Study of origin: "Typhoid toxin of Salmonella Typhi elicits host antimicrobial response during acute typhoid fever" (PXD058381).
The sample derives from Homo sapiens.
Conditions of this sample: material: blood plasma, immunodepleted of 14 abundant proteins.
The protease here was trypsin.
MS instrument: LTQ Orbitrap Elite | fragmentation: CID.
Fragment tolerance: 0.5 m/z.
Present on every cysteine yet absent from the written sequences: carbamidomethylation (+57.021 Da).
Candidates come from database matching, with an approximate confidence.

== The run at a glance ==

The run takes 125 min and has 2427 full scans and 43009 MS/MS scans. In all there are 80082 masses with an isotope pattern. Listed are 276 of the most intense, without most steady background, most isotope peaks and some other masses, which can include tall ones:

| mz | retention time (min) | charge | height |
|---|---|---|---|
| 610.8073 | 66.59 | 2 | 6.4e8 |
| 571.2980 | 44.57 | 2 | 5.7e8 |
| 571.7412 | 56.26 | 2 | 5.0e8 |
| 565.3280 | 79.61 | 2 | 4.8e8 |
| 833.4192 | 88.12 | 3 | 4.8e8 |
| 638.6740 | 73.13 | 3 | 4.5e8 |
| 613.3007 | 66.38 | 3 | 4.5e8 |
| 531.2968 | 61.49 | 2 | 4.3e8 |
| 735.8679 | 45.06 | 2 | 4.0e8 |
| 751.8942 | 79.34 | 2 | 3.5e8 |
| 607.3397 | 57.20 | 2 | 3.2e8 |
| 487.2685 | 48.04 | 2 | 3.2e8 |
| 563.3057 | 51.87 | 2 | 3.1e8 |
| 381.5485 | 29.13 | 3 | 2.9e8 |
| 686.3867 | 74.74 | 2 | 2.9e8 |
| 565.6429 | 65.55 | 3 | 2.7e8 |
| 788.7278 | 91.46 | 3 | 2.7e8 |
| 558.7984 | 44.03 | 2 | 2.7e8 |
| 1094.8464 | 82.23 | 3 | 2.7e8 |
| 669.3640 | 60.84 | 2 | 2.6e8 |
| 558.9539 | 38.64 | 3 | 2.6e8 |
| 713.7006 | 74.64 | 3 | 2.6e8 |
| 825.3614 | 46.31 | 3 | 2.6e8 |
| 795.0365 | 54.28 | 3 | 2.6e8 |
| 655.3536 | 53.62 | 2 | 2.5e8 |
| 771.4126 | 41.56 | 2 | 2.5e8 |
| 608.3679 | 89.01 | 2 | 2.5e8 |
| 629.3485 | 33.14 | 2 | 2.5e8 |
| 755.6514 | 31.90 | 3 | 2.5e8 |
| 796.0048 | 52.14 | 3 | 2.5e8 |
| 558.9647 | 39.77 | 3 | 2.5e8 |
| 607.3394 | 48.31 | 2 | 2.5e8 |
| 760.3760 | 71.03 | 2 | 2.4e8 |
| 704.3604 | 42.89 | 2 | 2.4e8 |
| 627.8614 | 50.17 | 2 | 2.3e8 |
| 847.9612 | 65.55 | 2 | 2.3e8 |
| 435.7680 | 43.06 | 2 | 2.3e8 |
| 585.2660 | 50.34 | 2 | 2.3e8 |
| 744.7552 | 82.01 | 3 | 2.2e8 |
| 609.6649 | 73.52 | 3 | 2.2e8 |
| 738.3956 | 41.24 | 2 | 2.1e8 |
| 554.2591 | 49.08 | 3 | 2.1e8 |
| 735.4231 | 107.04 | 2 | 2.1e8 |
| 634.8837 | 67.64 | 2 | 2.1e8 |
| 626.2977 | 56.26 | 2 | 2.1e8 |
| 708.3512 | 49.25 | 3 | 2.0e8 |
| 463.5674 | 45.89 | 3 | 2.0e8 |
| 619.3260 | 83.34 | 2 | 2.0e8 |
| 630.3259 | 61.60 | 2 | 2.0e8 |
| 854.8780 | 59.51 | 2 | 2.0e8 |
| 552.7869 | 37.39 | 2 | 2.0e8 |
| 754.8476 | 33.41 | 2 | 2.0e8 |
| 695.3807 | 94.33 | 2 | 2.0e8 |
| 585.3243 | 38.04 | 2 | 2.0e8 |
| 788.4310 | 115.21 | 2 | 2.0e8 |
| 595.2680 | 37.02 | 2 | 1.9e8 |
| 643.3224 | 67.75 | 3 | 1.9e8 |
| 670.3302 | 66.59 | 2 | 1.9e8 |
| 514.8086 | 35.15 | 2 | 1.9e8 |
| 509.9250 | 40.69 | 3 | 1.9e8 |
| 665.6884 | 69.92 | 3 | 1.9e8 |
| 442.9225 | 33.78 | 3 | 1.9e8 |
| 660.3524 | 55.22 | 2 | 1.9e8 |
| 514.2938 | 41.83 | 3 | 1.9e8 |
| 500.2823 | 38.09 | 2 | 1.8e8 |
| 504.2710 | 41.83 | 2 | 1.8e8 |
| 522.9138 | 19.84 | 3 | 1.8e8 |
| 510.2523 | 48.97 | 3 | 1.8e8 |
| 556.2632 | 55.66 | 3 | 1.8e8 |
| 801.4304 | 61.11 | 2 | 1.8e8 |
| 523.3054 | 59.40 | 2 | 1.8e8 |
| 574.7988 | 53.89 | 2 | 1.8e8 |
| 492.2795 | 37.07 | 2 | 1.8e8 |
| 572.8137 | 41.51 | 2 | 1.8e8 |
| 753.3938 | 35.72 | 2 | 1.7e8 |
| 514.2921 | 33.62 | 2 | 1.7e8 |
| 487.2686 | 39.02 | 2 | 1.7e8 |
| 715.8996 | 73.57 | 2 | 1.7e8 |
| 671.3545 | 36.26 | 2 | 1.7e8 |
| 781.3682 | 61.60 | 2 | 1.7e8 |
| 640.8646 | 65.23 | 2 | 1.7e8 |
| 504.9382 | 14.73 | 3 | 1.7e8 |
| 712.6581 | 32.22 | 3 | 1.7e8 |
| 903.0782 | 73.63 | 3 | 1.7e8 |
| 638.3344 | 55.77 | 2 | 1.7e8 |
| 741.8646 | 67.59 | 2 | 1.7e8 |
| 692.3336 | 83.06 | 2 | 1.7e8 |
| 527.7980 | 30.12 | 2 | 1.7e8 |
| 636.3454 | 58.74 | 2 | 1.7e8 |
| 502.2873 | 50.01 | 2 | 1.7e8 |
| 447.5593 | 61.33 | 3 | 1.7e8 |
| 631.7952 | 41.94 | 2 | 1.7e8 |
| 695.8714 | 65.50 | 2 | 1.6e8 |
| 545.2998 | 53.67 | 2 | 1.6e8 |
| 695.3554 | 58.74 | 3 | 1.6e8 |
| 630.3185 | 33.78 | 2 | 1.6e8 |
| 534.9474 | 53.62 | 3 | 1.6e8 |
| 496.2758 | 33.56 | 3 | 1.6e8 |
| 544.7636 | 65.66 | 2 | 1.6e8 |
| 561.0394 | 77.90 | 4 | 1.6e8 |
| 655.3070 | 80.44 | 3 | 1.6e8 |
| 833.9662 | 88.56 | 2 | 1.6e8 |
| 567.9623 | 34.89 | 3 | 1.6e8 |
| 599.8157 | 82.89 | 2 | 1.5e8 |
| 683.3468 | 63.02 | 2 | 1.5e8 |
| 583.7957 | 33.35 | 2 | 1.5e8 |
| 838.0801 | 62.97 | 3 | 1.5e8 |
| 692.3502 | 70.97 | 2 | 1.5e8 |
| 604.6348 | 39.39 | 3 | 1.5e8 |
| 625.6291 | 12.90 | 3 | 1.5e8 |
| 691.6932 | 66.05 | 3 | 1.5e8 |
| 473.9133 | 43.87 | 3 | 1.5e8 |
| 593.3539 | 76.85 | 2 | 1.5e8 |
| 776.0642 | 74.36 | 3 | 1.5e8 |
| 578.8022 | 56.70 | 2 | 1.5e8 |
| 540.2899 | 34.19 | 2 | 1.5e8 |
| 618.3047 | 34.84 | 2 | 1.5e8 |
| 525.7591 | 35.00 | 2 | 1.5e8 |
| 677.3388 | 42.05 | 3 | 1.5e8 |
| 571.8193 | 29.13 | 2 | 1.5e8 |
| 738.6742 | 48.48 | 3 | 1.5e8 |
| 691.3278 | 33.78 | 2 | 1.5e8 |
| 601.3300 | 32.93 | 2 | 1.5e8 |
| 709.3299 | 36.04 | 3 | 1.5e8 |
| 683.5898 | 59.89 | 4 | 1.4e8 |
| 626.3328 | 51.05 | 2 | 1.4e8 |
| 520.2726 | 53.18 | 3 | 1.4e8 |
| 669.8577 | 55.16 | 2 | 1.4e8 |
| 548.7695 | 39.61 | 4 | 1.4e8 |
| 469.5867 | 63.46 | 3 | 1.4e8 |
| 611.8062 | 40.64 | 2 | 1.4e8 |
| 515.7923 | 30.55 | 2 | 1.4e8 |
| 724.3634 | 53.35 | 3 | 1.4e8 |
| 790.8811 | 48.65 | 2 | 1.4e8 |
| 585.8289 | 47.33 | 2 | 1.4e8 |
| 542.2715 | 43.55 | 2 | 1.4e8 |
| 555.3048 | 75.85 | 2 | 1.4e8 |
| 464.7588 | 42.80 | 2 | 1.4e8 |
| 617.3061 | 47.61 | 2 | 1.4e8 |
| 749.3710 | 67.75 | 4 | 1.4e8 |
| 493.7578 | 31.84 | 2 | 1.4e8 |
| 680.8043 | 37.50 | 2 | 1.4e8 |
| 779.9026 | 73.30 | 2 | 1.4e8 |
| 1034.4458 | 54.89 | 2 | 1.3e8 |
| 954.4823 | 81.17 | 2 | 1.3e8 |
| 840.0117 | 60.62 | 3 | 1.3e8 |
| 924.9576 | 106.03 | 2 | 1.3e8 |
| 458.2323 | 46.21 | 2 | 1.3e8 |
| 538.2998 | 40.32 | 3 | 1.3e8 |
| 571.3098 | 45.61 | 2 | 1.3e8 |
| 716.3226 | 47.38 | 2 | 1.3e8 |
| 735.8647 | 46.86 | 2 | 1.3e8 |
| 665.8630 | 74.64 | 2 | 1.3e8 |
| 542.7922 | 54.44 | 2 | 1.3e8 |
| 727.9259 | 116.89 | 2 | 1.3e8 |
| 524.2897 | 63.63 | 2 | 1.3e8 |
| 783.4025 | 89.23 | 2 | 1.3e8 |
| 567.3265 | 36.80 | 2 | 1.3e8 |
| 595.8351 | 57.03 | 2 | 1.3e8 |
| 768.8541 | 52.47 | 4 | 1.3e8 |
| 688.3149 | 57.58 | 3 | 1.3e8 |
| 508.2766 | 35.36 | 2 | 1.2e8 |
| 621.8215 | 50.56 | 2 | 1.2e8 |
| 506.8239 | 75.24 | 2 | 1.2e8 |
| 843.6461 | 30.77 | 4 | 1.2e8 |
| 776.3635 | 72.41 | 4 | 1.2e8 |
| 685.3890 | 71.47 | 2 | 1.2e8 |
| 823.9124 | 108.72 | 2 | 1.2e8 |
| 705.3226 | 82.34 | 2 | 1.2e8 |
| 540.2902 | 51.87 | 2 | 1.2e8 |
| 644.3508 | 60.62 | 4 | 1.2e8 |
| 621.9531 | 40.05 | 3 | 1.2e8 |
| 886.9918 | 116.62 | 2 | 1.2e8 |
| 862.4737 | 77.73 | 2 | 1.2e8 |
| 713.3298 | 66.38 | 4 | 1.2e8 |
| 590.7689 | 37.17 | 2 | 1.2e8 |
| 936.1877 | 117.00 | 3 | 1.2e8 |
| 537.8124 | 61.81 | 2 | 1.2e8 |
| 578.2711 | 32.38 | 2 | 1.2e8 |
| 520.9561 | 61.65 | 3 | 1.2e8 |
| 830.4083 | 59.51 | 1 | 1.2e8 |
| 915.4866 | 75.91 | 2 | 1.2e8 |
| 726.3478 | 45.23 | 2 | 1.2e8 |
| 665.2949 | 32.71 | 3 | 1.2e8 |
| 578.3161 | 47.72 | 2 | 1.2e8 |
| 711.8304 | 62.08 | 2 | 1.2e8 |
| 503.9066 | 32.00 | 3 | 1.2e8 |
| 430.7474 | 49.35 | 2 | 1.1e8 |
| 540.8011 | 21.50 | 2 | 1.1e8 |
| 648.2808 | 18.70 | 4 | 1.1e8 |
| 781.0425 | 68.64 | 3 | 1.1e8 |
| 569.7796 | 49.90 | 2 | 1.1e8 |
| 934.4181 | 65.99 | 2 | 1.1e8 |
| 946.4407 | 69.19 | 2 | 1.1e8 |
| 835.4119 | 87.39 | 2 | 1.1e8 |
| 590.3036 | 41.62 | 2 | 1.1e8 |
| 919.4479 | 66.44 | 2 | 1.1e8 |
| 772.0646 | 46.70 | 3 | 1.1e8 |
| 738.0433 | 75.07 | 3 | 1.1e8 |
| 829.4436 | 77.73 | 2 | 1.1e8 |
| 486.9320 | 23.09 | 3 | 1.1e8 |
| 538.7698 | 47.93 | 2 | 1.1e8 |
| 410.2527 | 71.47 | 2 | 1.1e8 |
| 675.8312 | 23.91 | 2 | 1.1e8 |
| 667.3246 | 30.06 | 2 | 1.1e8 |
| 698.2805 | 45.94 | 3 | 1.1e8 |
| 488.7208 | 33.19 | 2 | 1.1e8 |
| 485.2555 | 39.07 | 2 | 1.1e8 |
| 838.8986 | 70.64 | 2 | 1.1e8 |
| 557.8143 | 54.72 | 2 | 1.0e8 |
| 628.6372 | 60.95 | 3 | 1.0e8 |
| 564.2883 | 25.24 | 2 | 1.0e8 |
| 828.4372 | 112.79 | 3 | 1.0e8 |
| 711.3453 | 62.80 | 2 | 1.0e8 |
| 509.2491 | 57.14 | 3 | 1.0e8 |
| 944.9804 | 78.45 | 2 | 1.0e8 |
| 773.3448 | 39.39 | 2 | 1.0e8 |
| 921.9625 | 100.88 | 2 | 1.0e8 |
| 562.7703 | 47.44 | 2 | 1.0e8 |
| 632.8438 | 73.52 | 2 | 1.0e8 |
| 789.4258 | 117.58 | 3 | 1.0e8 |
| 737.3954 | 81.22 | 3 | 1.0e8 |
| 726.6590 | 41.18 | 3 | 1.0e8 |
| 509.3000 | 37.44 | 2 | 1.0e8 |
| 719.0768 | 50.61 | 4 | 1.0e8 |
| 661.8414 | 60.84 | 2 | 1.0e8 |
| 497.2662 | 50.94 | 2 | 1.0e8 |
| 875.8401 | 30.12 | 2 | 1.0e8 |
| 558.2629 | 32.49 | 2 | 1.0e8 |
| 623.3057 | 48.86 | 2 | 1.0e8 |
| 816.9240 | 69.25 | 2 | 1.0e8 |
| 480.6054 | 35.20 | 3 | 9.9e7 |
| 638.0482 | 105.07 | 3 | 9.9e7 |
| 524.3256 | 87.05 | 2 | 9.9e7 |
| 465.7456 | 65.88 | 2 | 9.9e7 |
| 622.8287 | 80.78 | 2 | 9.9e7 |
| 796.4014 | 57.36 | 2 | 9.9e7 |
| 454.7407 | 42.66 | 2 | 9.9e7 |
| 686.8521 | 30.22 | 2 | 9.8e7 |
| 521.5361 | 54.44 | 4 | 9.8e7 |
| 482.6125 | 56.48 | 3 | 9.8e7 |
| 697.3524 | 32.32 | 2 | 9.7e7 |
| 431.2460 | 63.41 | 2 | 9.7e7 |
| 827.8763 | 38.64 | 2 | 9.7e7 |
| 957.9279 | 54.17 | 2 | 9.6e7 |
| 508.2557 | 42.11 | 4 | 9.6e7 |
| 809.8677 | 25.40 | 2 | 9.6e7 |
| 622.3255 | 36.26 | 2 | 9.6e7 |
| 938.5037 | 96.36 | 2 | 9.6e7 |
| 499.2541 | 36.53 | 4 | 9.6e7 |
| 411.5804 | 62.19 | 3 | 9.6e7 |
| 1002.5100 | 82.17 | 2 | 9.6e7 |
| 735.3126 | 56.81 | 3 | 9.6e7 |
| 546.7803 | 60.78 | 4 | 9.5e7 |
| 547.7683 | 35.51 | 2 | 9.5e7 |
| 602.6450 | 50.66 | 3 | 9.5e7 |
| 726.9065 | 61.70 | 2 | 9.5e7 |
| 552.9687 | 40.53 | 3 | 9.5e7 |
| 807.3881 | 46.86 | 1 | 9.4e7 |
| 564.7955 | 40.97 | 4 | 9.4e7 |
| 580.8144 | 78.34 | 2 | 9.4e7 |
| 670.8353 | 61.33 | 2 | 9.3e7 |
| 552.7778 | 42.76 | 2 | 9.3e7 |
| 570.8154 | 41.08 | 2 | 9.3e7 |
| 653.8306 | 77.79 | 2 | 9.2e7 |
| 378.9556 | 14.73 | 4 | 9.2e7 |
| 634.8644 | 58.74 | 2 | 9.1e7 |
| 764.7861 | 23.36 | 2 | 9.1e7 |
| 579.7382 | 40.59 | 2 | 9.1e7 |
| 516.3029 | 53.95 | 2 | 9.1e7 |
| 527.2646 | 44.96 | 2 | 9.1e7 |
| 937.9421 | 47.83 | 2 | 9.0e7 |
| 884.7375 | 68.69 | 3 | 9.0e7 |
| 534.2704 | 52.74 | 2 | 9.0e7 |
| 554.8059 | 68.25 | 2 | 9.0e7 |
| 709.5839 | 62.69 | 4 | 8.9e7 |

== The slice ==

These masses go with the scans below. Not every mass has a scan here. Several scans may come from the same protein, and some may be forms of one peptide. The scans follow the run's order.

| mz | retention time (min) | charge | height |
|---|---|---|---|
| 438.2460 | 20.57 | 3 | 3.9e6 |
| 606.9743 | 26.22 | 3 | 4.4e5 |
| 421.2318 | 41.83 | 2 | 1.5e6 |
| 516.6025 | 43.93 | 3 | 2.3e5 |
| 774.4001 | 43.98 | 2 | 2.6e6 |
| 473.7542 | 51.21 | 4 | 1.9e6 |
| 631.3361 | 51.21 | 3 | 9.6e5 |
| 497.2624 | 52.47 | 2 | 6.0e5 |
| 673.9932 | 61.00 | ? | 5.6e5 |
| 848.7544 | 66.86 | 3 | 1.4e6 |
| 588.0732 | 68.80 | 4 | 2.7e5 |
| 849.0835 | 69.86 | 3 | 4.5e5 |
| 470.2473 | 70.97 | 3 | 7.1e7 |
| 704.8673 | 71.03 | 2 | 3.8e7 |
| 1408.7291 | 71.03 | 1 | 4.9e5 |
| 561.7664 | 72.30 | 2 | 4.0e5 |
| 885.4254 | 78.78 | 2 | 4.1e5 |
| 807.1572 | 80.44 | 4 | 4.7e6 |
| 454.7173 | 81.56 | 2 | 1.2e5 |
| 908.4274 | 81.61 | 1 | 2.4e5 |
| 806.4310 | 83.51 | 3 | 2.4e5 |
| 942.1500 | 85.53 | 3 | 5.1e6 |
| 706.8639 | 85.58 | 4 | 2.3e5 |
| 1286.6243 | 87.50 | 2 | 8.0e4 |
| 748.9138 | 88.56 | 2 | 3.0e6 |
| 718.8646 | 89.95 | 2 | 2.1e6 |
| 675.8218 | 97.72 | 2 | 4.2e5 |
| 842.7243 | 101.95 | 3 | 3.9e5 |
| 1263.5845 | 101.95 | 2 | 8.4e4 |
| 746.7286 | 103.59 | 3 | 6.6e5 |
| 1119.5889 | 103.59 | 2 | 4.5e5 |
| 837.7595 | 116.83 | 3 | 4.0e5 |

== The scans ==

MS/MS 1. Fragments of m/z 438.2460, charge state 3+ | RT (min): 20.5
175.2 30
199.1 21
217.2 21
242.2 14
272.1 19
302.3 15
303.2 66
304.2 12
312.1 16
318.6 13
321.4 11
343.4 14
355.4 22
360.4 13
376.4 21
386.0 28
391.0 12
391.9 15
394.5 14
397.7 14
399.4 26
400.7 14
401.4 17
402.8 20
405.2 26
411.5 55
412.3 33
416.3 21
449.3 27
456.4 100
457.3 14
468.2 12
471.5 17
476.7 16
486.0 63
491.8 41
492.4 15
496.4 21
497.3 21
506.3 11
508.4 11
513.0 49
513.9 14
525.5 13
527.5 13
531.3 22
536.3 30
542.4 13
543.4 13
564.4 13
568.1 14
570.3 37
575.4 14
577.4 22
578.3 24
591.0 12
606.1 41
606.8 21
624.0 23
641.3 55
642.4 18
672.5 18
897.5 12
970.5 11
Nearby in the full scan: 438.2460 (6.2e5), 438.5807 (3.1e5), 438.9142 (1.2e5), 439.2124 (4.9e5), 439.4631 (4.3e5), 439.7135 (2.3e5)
Peptide: KLTISEQN(-nh3)IQR
How sure: 75%
Explained peaks: 175.2 = y1 | 303.2 = y2 | 416.3 = y3 | 641.3 = y5 | 321.4 = y5++ | 386.0 = y6++ | 970.5 = y8 | 486.0 = y8++ | 536.3 = y9++ | 242.2 = b2 | 456.4 = b4 | 672.5 = b6 | 897.5 = b8 | 449.3 = b8++ | 570.3 = b10++ | 391.9 = b7-H2O++ | 457.3 = b4 isotope | 642.4 = y5 isotope

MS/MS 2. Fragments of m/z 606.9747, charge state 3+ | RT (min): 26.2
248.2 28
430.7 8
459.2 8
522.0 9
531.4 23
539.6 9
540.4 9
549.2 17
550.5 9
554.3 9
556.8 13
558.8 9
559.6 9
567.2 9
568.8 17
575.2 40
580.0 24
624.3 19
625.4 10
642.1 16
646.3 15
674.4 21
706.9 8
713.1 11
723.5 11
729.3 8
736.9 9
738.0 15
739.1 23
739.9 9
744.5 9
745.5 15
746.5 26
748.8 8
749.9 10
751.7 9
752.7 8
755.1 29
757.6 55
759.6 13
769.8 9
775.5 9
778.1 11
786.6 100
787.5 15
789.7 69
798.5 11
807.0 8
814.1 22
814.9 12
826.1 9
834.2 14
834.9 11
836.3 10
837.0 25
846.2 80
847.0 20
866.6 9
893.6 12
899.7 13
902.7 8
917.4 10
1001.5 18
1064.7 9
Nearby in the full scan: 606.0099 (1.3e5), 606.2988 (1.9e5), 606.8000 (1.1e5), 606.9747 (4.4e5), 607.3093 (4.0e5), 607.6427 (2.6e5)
Peptide: KITEVALM(ox)GHLSCDTK
How sure: 99%
Explained peaks: 248.2 = y2 | 430.7 = y7++ | 917.4 = y8 | 459.2 = y8++ | 674.4 = y12++ | 789.7 = y14++ | 846.2 = y15++ | 642.1 = b6 | 755.1 = b7 | 729.3 = b13++ | 786.6 = b14++ | 837.0 = b15++ or y15-H2O++

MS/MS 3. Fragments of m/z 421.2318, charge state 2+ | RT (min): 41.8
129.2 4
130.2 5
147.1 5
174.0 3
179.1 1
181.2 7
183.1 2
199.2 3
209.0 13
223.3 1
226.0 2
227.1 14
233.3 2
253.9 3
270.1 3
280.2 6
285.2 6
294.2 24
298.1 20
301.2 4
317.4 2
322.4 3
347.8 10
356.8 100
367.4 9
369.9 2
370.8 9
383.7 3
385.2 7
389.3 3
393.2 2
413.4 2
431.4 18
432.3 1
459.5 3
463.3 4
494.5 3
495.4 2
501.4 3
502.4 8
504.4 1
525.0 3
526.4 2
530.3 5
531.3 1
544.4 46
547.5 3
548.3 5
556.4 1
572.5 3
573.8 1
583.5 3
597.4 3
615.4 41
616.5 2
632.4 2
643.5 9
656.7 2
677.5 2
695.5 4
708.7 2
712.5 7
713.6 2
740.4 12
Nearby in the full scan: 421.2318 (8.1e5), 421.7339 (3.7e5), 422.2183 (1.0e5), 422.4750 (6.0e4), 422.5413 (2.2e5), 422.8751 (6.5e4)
Peptide: (fo)-TPALHFK
How sure: 65%
Other contenders: T(fo)PALHFK (15%)
Positional isomers that this scan does not fully resolve.
Explained peaks, assuming the first: 147.1 = y1 | 294.2 = y2 | 431.4 = y3 | 544.4 = y4 | 615.4 = y5 | 712.5 = y6 | 356.8 = y6++ | 227.1 = b2 | 298.1 = b3 | 548.3 = b5 | 129.2 = y1-H2O | 597.4 = y5-H2O | 209.0 = b2-H2O | 280.2 = b3-H2O | 393.2 = b4-H2O | 530.3 = b5-H2O | 199.2 = a2 | 270.1 = a3 | 432.3 = y3 isotope | 531.3 = b5-H2O isotope | 616.5 = y5 isotope | 713.6 = y6 isotope

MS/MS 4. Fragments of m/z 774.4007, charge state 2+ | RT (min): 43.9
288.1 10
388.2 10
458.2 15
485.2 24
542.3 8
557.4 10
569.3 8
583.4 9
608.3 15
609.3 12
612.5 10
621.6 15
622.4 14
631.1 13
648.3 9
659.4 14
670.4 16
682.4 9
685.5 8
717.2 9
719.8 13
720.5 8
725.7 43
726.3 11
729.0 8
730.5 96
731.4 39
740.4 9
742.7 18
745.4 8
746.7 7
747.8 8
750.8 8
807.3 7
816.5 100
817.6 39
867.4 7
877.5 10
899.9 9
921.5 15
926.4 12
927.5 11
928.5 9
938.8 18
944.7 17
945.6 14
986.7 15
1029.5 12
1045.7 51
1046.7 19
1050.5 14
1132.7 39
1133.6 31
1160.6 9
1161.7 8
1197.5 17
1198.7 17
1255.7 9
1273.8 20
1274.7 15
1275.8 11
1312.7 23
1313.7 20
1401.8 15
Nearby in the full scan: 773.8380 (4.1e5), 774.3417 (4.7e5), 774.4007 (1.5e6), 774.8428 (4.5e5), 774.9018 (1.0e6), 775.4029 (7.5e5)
Peptide: (fo)-CVQSTKPSLMIQK
How sure: 85%
Explained peaks: 816.5 = y7 | 944.7 = y8 | 1045.7 = y9 | 1132.7 = y10 | 631.1 = y11++ | 288.1 = b2 | 1029.5 = b9 | 1160.6 = b10 | 1273.8 = b11 | 1401.8 = b12 | 485.2 = b4-H2O | 1255.7 = b11-H2O | 388.2 = a3 or y3 | 817.6 = y7 isotope | 1046.7 = y9 isotope | 1133.6 = y10 isotope | 1274.7 = b11 isotope

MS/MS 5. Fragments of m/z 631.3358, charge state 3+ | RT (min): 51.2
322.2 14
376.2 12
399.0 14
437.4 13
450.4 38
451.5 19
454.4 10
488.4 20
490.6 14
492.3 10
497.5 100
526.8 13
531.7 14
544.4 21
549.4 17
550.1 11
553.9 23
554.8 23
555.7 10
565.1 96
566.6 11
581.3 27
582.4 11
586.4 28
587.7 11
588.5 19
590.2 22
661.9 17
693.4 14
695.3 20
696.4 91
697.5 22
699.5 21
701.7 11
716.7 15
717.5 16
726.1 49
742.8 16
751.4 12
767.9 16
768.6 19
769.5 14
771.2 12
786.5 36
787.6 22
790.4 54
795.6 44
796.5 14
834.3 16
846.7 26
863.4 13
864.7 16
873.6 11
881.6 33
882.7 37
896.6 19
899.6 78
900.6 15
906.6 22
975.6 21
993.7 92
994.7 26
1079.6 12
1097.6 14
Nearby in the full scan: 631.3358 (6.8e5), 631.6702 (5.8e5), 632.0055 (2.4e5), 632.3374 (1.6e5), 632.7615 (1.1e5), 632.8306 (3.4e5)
Peptide: EALKESQLPTVMDFRK
How sure: 99%
Explained peaks: 450.4 = y3 | 696.4 = y5 | 896.6 = y7 | 993.7 = y8 | 497.5 = y8++ | 553.9 = y9++ | 726.1 = y12++ | 790.4 = y13++ | 846.7 = y14++ | 786.5 = b7 | 899.6 = b8 | 1097.6 = b10 | 549.4 = b10++ | 565.1 = y4 or y14+++ | 795.6 = y6 or b14++ | 697.5 = y5 isotope | 787.6 = b7 isotope | 900.6 = b8 isotope | 994.7 = y8 isotope

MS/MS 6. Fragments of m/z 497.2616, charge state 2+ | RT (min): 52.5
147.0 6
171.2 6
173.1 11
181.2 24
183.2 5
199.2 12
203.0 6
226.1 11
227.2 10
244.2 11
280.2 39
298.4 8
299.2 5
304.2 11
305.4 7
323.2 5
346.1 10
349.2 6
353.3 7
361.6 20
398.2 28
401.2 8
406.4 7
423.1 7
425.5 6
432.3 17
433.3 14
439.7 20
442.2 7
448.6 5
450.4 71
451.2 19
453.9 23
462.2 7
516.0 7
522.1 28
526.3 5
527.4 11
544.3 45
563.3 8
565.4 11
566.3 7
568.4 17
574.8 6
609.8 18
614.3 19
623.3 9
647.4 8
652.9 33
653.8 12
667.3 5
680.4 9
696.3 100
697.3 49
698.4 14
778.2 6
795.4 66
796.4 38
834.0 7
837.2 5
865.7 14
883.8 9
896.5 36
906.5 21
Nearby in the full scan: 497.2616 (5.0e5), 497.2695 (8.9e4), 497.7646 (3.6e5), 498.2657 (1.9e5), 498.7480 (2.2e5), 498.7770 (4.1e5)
Relative to scan 5, this peptide measures about 898.48 Da lighter. Recurring here: scan 5's y3, y5 and y7. Shifted by that mass: scan 5's b10 to 199.2 (b2 here).
Peptide: PTVMDFRK
How sure: 99%
Explained peaks: 450.4 = y3 | 565.4 = y4 | 696.3 = y5 | 795.4 = y6 | 896.5 = y7 | 199.2 = b2 | 544.3 = b5 | 432.3 = y3-H2O | 181.2 = b2-H2O | 280.2 = b3-H2O | 526.3 = b5-H2O | 171.2 = a2 | 401.2 = a4 | 451.2 = y3 isotope | 697.3 = y5 isotope | 796.4 = y6 isotope

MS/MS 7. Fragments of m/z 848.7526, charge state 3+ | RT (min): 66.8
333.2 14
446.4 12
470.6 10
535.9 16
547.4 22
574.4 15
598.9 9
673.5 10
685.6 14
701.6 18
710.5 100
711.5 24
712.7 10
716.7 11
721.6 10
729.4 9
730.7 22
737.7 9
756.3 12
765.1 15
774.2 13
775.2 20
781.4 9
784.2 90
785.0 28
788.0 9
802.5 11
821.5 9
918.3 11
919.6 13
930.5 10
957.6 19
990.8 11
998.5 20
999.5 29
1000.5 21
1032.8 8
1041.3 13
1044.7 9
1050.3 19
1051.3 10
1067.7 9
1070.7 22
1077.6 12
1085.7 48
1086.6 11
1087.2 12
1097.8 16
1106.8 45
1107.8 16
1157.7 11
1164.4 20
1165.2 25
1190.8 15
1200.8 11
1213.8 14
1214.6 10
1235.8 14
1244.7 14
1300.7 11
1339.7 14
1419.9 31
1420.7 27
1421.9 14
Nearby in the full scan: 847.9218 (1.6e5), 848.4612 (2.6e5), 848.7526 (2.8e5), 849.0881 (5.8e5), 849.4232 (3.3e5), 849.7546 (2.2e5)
Peptide: GMTRPLSTLISSSQSCQYTLDAK
How sure: 99%
Explained peaks: 333.2 = y3 | 446.4 = y4 | 547.4 = y5 | 710.5 = y6 | 998.5 = y8 | 1085.7 = y9 | 1213.8 = y10 | 1300.7 = y11 | 957.6 = b9 | 1070.7 = b10 | 535.9 = b10++ | 1157.7 = b11 | 1244.7 = b12 | 730.7 = b14++ | 774.2 = b15++ | 918.3 = b17++ | 999.5 = b18++ | 1106.8 = b20++ | 1164.4 = b21++ | 821.5 = y7-NH3 | 721.6 = b14-H2O++ | 765.1 = b15-H2O++ | 1097.8 = b20-H2O++ | 1190.8 = b22-H2O++ | 1050.3 = y19++ or b19++ | 711.5 = y6 isotope | 1086.6 = y9 isotope | 1214.6 = y10 isotope

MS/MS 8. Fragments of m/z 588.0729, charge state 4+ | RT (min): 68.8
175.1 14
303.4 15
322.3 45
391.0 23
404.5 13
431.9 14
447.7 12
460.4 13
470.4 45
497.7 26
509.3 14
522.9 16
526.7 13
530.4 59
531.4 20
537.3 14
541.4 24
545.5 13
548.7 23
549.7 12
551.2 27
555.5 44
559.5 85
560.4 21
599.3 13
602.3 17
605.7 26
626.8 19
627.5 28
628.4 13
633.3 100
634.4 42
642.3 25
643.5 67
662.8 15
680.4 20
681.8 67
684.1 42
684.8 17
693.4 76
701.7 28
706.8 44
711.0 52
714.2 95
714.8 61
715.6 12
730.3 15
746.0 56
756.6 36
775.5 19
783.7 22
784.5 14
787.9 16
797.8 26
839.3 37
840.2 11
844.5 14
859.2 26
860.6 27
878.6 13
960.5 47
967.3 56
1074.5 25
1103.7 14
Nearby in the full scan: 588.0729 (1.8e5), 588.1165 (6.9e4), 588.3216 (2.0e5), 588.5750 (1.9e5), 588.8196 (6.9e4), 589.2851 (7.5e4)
Peptide: (pyro)-QVFLYPEKDEPTYILNIKR
How sure: 90%
Explained peaks: 175.1 = y1 | 303.4 = y2 | 530.4 = y4 | 643.5 = y5 | 322.3 = y5++ | 756.6 = y6 | 460.4 = y7++ | 559.5 = y9++ | 681.8 = y11++ | 497.7 = y12+++ | 714.2 = y17+++ | 860.6 = b7 | 1103.7 = b9 | 531.4 = y4 isotope

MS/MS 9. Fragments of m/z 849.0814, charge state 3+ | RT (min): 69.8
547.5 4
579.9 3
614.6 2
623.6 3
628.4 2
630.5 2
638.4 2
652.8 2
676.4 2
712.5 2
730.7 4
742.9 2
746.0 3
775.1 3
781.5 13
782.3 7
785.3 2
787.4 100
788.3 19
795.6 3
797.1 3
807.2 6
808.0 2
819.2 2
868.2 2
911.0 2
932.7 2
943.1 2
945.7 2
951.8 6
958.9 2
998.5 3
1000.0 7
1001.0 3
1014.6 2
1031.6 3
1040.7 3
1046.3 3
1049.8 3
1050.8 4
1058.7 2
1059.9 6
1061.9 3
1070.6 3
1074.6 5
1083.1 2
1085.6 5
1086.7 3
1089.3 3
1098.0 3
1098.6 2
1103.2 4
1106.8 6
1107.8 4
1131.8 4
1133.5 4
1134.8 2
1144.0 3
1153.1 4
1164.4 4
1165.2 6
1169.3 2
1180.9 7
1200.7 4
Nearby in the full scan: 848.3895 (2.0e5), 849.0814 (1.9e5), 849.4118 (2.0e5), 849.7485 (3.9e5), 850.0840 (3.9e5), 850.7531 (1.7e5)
Compared with scan 7, the neutral mass is about 0.99 Da heavier. Recurring here: scan 7's b10, y8 and y9.
Peptide: GMTRPLSTLISSSQ(deam)SCQYTLDAK
How sure: 50%
Explained peaks: 998.5 = y8 | 1085.6 = y9 | 1070.6 = b10 | 1086.7 = y9 isotope

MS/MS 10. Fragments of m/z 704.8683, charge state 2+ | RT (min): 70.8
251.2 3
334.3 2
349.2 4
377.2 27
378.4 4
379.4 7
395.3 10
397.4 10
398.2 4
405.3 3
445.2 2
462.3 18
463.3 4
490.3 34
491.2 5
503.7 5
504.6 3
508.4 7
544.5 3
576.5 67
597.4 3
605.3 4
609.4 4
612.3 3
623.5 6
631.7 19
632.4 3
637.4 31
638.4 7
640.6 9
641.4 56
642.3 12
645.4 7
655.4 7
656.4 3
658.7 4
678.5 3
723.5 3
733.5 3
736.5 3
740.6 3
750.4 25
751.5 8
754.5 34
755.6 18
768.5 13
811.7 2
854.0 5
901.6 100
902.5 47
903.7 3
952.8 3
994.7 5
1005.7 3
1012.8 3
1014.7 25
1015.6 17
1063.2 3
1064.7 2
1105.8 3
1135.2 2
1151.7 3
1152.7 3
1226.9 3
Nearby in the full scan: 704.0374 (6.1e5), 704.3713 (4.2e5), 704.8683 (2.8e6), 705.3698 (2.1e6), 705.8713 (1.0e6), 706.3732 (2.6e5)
Peptide: EQHLFLPFSYK
How sure: 99%
Explained peaks: 397.4 = y3 | 544.5 = y4 | 641.4 = y5 | 754.5 = y6 | 901.6 = y7 | 1014.7 = y8 | 1151.7 = y9 | 576.5 = y9++ | 640.6 = y10++ | 395.3 = b3 | 508.4 = b4 | 655.4 = b5 | 768.5 = b6 | 379.4 = y3-H2O | 736.5 = y6-H2O | 377.2 = b3-H2O | 490.3 = b4-H2O | 637.4 = b5-H2O | 750.4 = b6-H2O | 994.7 = b8-H2O | 642.3 = y5 isotope | 656.4 = b5 isotope | 751.5 = b6-H2O isotope | 755.6 = y6 isotope | 902.5 = y7 isotope | 1015.6 = y8 isotope

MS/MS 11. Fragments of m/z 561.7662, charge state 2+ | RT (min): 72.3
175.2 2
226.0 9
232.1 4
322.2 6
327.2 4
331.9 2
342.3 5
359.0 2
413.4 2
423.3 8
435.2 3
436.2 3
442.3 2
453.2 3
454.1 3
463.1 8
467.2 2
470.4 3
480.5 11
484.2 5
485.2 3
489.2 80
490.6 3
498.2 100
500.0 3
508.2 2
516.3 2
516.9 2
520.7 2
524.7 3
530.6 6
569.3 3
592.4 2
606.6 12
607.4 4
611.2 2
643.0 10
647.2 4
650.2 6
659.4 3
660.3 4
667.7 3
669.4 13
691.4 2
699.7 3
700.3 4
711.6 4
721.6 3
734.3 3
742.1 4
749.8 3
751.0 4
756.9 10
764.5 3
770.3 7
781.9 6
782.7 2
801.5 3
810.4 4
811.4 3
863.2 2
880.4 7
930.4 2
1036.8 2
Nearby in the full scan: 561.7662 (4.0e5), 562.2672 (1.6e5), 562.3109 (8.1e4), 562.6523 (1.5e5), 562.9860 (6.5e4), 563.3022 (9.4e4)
Peptide: (fo)-VPQTDMTFR
How sure: 90%
Explained peaks: 175.2 = y1 | 322.2 = y2 | 423.3 = y3 | 669.4 = y5 | 770.3 = y6 | 498.2 = y8++ | 454.1 = b4 | 569.3 = b5 | 700.3 = b6 | 801.5 = b7 | 880.4 = y7-H2O | 489.2 = y8-H2O++ | 930.4 = b8-H2O

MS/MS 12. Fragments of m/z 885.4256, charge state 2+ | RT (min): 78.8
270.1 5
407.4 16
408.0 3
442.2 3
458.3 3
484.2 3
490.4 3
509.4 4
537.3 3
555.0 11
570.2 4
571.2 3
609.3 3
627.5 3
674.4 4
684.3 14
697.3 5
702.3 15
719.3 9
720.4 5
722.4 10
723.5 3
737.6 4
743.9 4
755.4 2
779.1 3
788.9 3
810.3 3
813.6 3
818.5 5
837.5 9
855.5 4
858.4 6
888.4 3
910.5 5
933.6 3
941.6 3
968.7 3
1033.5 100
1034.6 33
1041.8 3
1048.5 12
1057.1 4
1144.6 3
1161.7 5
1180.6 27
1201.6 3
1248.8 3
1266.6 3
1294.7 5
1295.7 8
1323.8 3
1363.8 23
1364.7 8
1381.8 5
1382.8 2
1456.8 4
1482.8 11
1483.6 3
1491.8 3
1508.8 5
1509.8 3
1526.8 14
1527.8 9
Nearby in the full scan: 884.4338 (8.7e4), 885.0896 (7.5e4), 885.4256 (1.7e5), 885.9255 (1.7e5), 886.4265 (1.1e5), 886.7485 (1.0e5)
Peptide: (fo)-KMTSNFPVDLSDYPK
How sure: 85%
Explained peaks: 407.4 = y3 | 609.3 = y5 | 722.4 = y6 | 837.5 = y7 | 1033.5 = y9 | 1180.6 = y10 | 1294.7 = y11 | 1381.8 = y12 | 1482.8 = y13 | 737.6 = b6 | 933.6 = b8 | 1048.5 = b9 | 1161.7 = b10 | 1248.8 = b11 | 1363.8 = b12 | 1526.8 = b13 | 270.1 = b2-H2O | 458.3 = b4-H2O | 719.3 = b6-H2O | 1144.6 = b10-NH3 | 1508.8 = b13-H2O | 723.5 = y6 isotope | 1034.6 = y9 isotope | 1364.7 = b12 isotope | 1382.8 = y12 isotope | 1483.6 = y13 isotope | 1527.8 = b13 isotope

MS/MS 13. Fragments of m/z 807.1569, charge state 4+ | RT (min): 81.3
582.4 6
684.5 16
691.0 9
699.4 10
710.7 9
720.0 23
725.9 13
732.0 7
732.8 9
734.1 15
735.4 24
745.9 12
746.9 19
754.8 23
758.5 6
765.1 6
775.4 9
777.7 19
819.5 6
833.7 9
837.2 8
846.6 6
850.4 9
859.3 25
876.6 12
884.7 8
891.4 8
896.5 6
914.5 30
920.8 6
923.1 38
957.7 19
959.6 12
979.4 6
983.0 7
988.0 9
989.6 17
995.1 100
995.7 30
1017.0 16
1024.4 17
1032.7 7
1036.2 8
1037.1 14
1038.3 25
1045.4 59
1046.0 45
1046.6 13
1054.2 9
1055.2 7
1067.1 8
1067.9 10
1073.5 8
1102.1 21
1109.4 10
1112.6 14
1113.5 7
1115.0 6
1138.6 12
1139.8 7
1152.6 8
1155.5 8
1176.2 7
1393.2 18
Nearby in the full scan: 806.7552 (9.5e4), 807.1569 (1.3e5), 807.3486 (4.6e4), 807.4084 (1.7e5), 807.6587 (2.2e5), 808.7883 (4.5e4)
Peptide: LELELRPTGEIEQYSVSATYELQREDR as its M+1 isotope
How sure: 55%
Other contenders: LELELRPTGEIEQYSVSATYELQ(deam)REDR (25%); LELELRPTGEIEQ(deam)YSVSATYELQREDR (10%)
Explained peaks, assuming the first: 684.5 = y11++ | 777.7 = y13++ | 859.3 = y14++ | 923.1 = y15++ | 758.5 = y19+++ | 876.6 = y22+++ | 995.1 = y25+++ | 1138.6 = b10 | 691.0 = b12++ | 745.9 = b13-H2O++ | 1139.8 = b10 isotope

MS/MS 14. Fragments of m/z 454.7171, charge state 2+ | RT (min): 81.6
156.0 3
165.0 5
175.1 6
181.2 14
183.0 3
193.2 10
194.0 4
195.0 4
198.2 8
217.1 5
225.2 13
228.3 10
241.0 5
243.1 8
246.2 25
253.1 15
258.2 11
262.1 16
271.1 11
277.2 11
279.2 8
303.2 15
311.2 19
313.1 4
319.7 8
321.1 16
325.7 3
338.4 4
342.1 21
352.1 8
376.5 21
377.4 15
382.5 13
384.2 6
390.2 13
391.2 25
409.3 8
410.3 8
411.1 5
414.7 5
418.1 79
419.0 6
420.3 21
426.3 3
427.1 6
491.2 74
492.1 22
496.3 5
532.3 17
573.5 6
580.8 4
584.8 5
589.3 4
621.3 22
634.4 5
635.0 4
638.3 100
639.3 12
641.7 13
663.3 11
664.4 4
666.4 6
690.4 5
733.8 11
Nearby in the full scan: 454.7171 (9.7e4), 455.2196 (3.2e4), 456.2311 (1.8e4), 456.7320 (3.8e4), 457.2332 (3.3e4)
Peptide: (fo)-EIFNMAR
How sure: 85%
Explained peaks: 175.1 = y1 | 246.2 = y2 | 491.2 = y4 | 638.3 = y5 | 376.5 = y6++ | 271.1 = b2 | 418.1 = b3 | 532.3 = b4 | 663.3 = b5 | 621.3 = y5-NH3 | 253.1 = b2-H2O | 243.1 = a2 | 390.2 = a3 | 419.0 = b3 isotope | 492.1 = y4 isotope | 639.3 = y5 isotope | 664.4 = b5 isotope

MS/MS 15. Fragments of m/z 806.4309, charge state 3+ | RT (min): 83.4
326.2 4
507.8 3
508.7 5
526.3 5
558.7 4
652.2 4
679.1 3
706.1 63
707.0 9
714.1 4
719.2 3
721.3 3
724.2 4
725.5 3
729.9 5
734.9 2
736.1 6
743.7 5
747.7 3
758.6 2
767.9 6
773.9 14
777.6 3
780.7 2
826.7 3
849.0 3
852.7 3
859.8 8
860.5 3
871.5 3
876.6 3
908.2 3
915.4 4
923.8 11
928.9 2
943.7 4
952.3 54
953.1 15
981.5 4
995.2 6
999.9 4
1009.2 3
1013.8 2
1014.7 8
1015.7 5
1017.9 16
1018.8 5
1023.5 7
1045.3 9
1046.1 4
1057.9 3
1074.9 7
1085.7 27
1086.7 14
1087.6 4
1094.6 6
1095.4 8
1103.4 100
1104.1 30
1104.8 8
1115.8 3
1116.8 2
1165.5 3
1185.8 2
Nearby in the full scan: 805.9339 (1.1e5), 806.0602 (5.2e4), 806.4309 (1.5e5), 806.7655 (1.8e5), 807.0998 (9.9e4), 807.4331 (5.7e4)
Peptide: VIGNMGQTMEQLTPELKSSILK
How sure: 99%
Explained peaks: 1014.7 = y9 | 1115.8 = y10 | 859.8 = y15++ | 923.8 = y16++ | 952.3 = y17++ | 1017.9 = y18++ | 1103.4 = y20++ | 773.9 = y21+++ | 1015.7 = y9 isotope | 1116.8 = y10 isotope

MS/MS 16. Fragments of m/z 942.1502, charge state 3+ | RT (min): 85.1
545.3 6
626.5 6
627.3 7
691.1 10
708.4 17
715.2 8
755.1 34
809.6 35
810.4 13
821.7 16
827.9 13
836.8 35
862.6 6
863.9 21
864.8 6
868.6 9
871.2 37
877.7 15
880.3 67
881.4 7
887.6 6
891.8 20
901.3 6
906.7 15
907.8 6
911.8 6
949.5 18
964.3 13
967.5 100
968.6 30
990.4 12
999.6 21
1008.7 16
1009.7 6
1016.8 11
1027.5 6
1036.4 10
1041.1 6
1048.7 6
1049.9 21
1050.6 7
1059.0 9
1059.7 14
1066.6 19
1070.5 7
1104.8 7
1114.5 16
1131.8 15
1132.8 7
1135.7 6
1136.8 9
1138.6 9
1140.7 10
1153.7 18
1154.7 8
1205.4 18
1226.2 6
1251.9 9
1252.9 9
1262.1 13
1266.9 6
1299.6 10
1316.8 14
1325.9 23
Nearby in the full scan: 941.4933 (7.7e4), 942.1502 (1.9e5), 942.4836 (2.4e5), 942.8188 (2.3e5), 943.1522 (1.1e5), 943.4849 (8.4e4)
Peptide: LELELRPTGEIEQYSVSATYELQR
How sure: 99%
Explained peaks: 545.3 = y4 | 708.4 = y5 | 809.6 = y6 | 967.5 = y8 | 1066.6 = y9 | 1153.7 = y10 | 1316.8 = y11 | 1036.4 = y18++ | 1138.6 = b10 | 1251.9 = b11 | 626.5 = b11++ | 691.1 = b12++ | 755.1 = b13++ | 836.8 = b14++ | 880.3 = b15++ | 1008.7 = b18++ | 1059.0 = b19++ | 1140.7 = b20++ | 1205.4 = b21++ | 1325.9 = b23++ | 949.5 = y8-H2O | 1048.7 = y9-H2O | 1135.7 = y10-H2O | 1226.2 = y21-H2O++ | 871.2 = b15-H2O++ | 999.6 = b18-H2O++ | 1131.8 = b20-H2O++ | 1252.9 = b22-H2O++ | 810.4 = y6 isotope | 968.6 = y8 isotope | 1154.7 = y10 isotope

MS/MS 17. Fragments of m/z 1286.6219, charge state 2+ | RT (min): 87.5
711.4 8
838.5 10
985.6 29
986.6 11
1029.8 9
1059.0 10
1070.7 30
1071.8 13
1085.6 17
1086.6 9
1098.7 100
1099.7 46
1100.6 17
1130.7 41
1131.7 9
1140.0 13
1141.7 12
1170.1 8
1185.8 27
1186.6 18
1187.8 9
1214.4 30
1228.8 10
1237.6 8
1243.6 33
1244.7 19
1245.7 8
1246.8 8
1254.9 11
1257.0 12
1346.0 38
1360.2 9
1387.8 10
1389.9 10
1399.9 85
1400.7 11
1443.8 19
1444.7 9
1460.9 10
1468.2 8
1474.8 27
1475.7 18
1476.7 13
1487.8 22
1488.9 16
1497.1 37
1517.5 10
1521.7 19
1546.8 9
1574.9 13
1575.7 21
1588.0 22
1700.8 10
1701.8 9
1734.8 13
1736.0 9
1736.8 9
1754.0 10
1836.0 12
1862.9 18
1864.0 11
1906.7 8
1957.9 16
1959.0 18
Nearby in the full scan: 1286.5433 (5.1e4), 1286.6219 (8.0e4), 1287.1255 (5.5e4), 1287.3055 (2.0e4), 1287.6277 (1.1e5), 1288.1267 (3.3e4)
Peptide: (fo)-GMTRPLSTLISSSQSCQYTLDAK
How sure: 20%
Other contenders: GMTRPLS(fo)TLISSSQSCQYTLDAK (10%)
Positional isomers that this scan does not fully resolve.
Explained peaks, assuming the first: 838.5 = y7 | 1085.6 = y9 | 1387.8 = y12 | 1474.8 = y13 | 1588.0 = y14 | 1700.8 = y15 | 985.6 = b9 | 1098.7 = b10 | 1185.8 = b11 | 1487.8 = b14 | 1574.9 = b15 | 1734.8 = b16 | 1862.9 = b17 | 1070.7 = a10 | 986.6 = b9 isotope | 1086.6 = y9 isotope | 1099.7 = b10 isotope | 1186.6 = b11 isotope | 1475.7 = y13 isotope | 1488.9 = b14 isotope | 1701.8 = y15 isotope | 1864.0 = b17 isotope

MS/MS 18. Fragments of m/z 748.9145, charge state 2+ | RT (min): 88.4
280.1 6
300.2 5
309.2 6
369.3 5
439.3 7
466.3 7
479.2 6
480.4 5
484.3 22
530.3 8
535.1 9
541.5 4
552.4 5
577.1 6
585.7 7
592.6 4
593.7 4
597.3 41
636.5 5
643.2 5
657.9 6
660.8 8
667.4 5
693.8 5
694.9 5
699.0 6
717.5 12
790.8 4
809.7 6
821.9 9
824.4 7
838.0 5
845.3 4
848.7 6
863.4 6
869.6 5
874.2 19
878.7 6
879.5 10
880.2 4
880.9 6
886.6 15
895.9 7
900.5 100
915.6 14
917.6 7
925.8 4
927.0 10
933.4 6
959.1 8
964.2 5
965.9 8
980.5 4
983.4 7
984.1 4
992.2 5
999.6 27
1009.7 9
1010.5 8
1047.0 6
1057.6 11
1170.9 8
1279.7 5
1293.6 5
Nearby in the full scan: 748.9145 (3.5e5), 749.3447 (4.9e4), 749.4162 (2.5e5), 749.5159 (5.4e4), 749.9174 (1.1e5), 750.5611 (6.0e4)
Peptide: ISALLVPPETEEAK
How sure: 70%
Explained peaks: 900.5 = y8 | 999.6 = y9 | 597.3 = b6

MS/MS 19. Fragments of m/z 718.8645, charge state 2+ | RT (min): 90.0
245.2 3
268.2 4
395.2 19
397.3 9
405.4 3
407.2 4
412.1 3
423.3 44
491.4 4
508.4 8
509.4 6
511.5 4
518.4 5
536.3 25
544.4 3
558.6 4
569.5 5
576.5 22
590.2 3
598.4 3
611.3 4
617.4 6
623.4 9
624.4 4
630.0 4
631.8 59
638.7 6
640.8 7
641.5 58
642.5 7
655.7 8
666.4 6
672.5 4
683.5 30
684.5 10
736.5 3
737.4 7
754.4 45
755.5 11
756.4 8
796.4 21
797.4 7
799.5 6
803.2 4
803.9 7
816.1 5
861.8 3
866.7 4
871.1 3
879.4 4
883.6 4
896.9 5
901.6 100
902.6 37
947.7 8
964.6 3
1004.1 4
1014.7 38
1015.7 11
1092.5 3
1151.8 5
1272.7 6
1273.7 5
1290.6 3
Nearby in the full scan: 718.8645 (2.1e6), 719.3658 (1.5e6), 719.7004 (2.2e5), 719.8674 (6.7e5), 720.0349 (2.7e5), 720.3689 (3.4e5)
Against scan 10, the neutral mass is about 27.99 Da heavier. Shared peaks include that scan's y3, y4, y5, y6, y7, y8, y9 and y9++. Shifted by that mass: that scan's b3 to 423.3, b4 to 536.3, b5 to 683.5, b6 to 796.4.
Peptide: (fo)-EQHLFLPFSYK
How sure: 90%
Explained peaks: 397.3 = y3 | 544.4 = y4 | 641.5 = y5 | 754.4 = y6 | 901.6 = y7 | 1014.7 = y8 | 1151.8 = y9 | 576.5 = y9++ | 423.3 = b3 | 536.3 = b4 | 683.5 = b5 | 796.4 = b6 | 1290.6 = b10 | 623.4 = y5-H2O | 736.5 = y6-H2O | 737.4 = y6-NH3 | 883.6 = y7-H2O | 268.2 = b2-H2O | 518.4 = b4-H2O | 666.4 = b5-NH3 | 1272.7 = b10-H2O | 395.2 = a3 | 642.5 = y5 isotope | 684.5 = b5 isotope | 755.5 = y6 isotope | 797.4 = b6 isotope | 902.6 = y7 isotope | 1015.7 = y8 isotope

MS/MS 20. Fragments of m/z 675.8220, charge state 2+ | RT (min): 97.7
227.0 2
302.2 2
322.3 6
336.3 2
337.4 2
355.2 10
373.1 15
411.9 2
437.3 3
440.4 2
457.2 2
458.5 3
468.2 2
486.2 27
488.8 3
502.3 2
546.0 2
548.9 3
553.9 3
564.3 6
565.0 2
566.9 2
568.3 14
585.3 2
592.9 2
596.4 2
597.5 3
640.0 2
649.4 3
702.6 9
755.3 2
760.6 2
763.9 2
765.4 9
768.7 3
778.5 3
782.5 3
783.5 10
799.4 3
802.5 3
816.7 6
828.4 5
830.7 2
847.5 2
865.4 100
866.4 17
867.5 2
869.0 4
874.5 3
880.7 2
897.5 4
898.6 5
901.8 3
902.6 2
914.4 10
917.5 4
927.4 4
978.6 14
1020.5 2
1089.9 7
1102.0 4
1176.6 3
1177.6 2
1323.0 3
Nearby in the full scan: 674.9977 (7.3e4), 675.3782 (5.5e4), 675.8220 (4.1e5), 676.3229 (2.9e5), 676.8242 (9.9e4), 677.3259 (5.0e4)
Peptide: (fo)-ESQLPTVMDFR
How sure: 85%
Explained peaks: 322.3 = y2 | 437.3 = y3 | 568.3 = y4 | 865.4 = y7 | 978.6 = y8 | 553.9 = y9++ | 597.5 = y10++ | 373.1 = b3 | 486.2 = b4 | 783.5 = b7 | 914.4 = b8 | 649.4 = y5-H2O | 847.5 = y7-H2O | 227.0 = b2-H2O | 355.2 = b3-H2O | 468.2 = b4-H2O | 765.4 = b7-H2O | 897.5 = b8-NH3 | 866.4 = y7 isotope

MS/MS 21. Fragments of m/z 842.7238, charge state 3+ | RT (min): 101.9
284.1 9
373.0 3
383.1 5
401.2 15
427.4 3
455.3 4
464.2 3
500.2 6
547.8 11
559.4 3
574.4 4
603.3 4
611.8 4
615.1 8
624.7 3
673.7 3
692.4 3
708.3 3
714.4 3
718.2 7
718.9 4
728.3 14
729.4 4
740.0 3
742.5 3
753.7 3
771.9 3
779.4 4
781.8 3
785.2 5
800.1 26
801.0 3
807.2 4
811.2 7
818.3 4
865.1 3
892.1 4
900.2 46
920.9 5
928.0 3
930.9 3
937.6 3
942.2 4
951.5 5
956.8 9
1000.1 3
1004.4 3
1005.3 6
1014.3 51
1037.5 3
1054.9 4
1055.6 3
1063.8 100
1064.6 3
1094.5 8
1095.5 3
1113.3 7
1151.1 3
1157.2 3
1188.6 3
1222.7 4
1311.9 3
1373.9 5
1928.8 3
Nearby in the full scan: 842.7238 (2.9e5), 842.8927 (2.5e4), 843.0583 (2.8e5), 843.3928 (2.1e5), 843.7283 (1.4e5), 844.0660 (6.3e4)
Peptide: (fo)-ADSVVDLLSYNVQGSGETTYDHK
How sure: 85%
Explained peaks: 284.1 = y2 | 1037.5 = y9 | 1094.5 = y10 | 547.8 = y10++ | 611.8 = y11++ | 800.1 = y14++ | 900.2 = y16++ | 956.8 = y17++ | 1014.3 = y18++ | 1063.8 = y19++ | 401.2 = b4 | 500.2 = b5 | 615.1 = b6 | 728.3 = b7 | 383.1 = b4-H2O | 729.4 = b7 isotope | 1095.5 = y10 isotope

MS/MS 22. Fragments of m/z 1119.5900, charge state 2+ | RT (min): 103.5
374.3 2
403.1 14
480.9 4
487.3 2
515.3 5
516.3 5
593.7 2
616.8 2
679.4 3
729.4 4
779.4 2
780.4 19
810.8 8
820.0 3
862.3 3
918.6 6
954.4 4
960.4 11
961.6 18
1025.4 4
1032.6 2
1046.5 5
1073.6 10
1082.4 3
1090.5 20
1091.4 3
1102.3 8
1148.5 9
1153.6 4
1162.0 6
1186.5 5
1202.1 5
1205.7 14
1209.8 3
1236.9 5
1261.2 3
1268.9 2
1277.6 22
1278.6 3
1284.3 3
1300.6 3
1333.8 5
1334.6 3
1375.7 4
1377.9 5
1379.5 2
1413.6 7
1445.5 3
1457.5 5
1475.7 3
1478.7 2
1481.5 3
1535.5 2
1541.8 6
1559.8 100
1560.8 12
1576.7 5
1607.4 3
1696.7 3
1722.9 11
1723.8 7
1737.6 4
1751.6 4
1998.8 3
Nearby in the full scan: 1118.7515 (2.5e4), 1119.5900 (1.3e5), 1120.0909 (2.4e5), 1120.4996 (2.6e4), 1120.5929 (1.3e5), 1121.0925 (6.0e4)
Peptide: (fo)-QVFLYPEKDEPTYILNIK
How sure: 90%
Explained peaks: 374.3 = y3 | 487.3 = y4 | 961.6 = y8 | 1090.5 = y9 | 1205.7 = y10 | 1333.8 = y11 | 1559.8 = y13 | 780.4 = y13++ | 1722.9 = y14 | 918.6 = y15++ | 403.1 = b3 | 516.3 = b4 | 679.4 = b5 | 1148.5 = b9 | 1277.6 = b10 | 1475.7 = b12 | 1046.5 = b17++ | 1073.6 = y9-NH3 | 1541.8 = y13-H2O | 1032.6 = y17-H2O++ | 1091.4 = y9 isotope | 1278.6 = b10 isotope | 1334.6 = y11 isotope | 1560.8 = y13 isotope

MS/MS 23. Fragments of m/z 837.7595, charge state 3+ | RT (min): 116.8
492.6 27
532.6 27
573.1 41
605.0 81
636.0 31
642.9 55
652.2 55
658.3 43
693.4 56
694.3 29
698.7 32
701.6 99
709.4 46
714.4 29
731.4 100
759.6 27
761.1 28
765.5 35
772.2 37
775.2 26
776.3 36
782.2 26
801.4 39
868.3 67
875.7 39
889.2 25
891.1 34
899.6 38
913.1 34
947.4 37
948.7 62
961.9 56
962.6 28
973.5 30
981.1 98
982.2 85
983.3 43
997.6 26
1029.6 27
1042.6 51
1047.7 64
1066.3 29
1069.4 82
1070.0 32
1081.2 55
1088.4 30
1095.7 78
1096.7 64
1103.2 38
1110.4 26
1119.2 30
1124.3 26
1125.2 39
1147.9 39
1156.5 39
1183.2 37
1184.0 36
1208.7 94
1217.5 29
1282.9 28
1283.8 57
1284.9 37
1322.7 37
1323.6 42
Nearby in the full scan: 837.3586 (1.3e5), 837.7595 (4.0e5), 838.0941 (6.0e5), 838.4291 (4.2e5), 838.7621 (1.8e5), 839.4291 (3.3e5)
Peptide: (fo)-NFVASHIANILNSEELDIQDLK
How sure: 65%
Other contenders: NFVAS(fo)HIANILNSEELDIQDLK (25%)
Positional isomers that this scan does not fully resolve.
Explained peaks, assuming the first: 731.4 = y6 | 973.5 = y8 | 765.5 = y13++ | 868.3 = b8 | 1095.7 = b10 | 1208.7 = b11 | 605.0 = b11++ | 1322.7 = b12 | 891.1 = b16++ | 948.7 = b17++ | 1069.4 = b19++ | 1183.2 = b21++ | 714.4 = y6-NH3 | 761.1 = b14-H2O++ | 1096.7 = b10 isotope

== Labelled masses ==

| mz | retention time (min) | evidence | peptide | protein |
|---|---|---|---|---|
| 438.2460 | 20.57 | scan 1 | KLTISEQN(-nh3)IQR (uncertain) | APOB, if the peptide is right |
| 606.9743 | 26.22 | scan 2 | KITEVALM(ox)GHLSCDTK | APOB |
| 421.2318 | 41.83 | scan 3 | (fo)-TPALHFK (site uncertain) | APOB |
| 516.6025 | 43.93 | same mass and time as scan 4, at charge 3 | (fo)-CVQSTKPSLMIQK | APOB |
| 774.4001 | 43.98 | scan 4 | (fo)-CVQSTKPSLMIQK | APOB |
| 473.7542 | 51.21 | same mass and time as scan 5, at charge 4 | EALKESQLPTVMDFRK | APOB |
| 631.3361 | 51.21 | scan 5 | EALKESQLPTVMDFRK | APOB |
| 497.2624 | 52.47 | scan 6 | PTVMDFRK | APOB |
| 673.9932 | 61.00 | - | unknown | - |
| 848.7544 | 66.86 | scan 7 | GMTRPLSTLISSSQSCQYTLDAK | APOB |
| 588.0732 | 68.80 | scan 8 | (pyro)-QVFLYPEKDEPTYILNIKR | APOB |
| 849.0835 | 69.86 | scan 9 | GMTRPLSTLISSSQ(deam)SCQYTLDAK (uncertain) | APOB, if the peptide is right |
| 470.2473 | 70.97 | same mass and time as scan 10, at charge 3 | EQHLFLPFSYK | APOB |
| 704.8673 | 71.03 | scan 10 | EQHLFLPFSYK | APOB |
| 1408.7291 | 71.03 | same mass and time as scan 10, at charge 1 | EQHLFLPFSYK | APOB |
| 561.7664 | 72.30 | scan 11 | (fo)-VPQTDMTFR | APOB |
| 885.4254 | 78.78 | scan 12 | (fo)-KMTSNFPVDLSDYPK | APOB |
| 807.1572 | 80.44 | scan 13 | LELELRPTGEIEQYSVSATYELQREDR as its M+1 isotope (modification uncertain) | APOB |
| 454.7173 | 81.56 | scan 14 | (fo)-EIFNMAR | APOB |
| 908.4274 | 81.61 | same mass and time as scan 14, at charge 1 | (fo)-EIFNMAR | APOB |
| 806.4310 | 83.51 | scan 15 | VIGNMGQTMEQLTPELKSSILK | APOB |
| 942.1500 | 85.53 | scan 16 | LELELRPTGEIEQYSVSATYELQR | APOB |
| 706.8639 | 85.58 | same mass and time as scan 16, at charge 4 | LELELRPTGEIEQYSVSATYELQR | APOB |
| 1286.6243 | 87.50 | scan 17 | (fo)-GMTRPLSTLISSSQSCQYTLDAK (only a guess) | APOB, if the peptide is right |
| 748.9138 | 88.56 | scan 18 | ISALLVPPETEEAK (uncertain) | APOB, if the peptide is right |
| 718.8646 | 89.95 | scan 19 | (fo)-EQHLFLPFSYK | APOB |
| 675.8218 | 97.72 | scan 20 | (fo)-ESQLPTVMDFR | APOB |
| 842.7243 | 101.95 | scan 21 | (fo)-ADSVVDLLSYNVQGSGETTYDHK | APOB |
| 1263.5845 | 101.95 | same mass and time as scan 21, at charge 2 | (fo)-ADSVVDLLSYNVQGSGETTYDHK | APOB |
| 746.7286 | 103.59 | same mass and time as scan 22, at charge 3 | (fo)-QVFLYPEKDEPTYILNIK | APOB |
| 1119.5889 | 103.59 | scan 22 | (fo)-QVFLYPEKDEPTYILNIK | APOB |
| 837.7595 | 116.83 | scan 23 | (fo)-NFVASHIANILNSEELDIQDLK (site uncertain) | APOB |

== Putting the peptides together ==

- Scans 2, 3, 4, 5, 6, 7, 8, 10, 11, 12, 13, 14, 15, 16, 19, 20, 21, 22 and 23: 18 peptides of Apolipoprotein B-100 (APOB, P04114). These scans cover residues 140-158, 230-252, 263-273, 428-434, 491-525, 591-612, 617-632, 1001-1027, 1100-1115, 1188-1202, 1216-1224, 1318-1324 and 1393-1415 of its 4563 residues. Scans 1, 9, 17 and 18 may belong here too.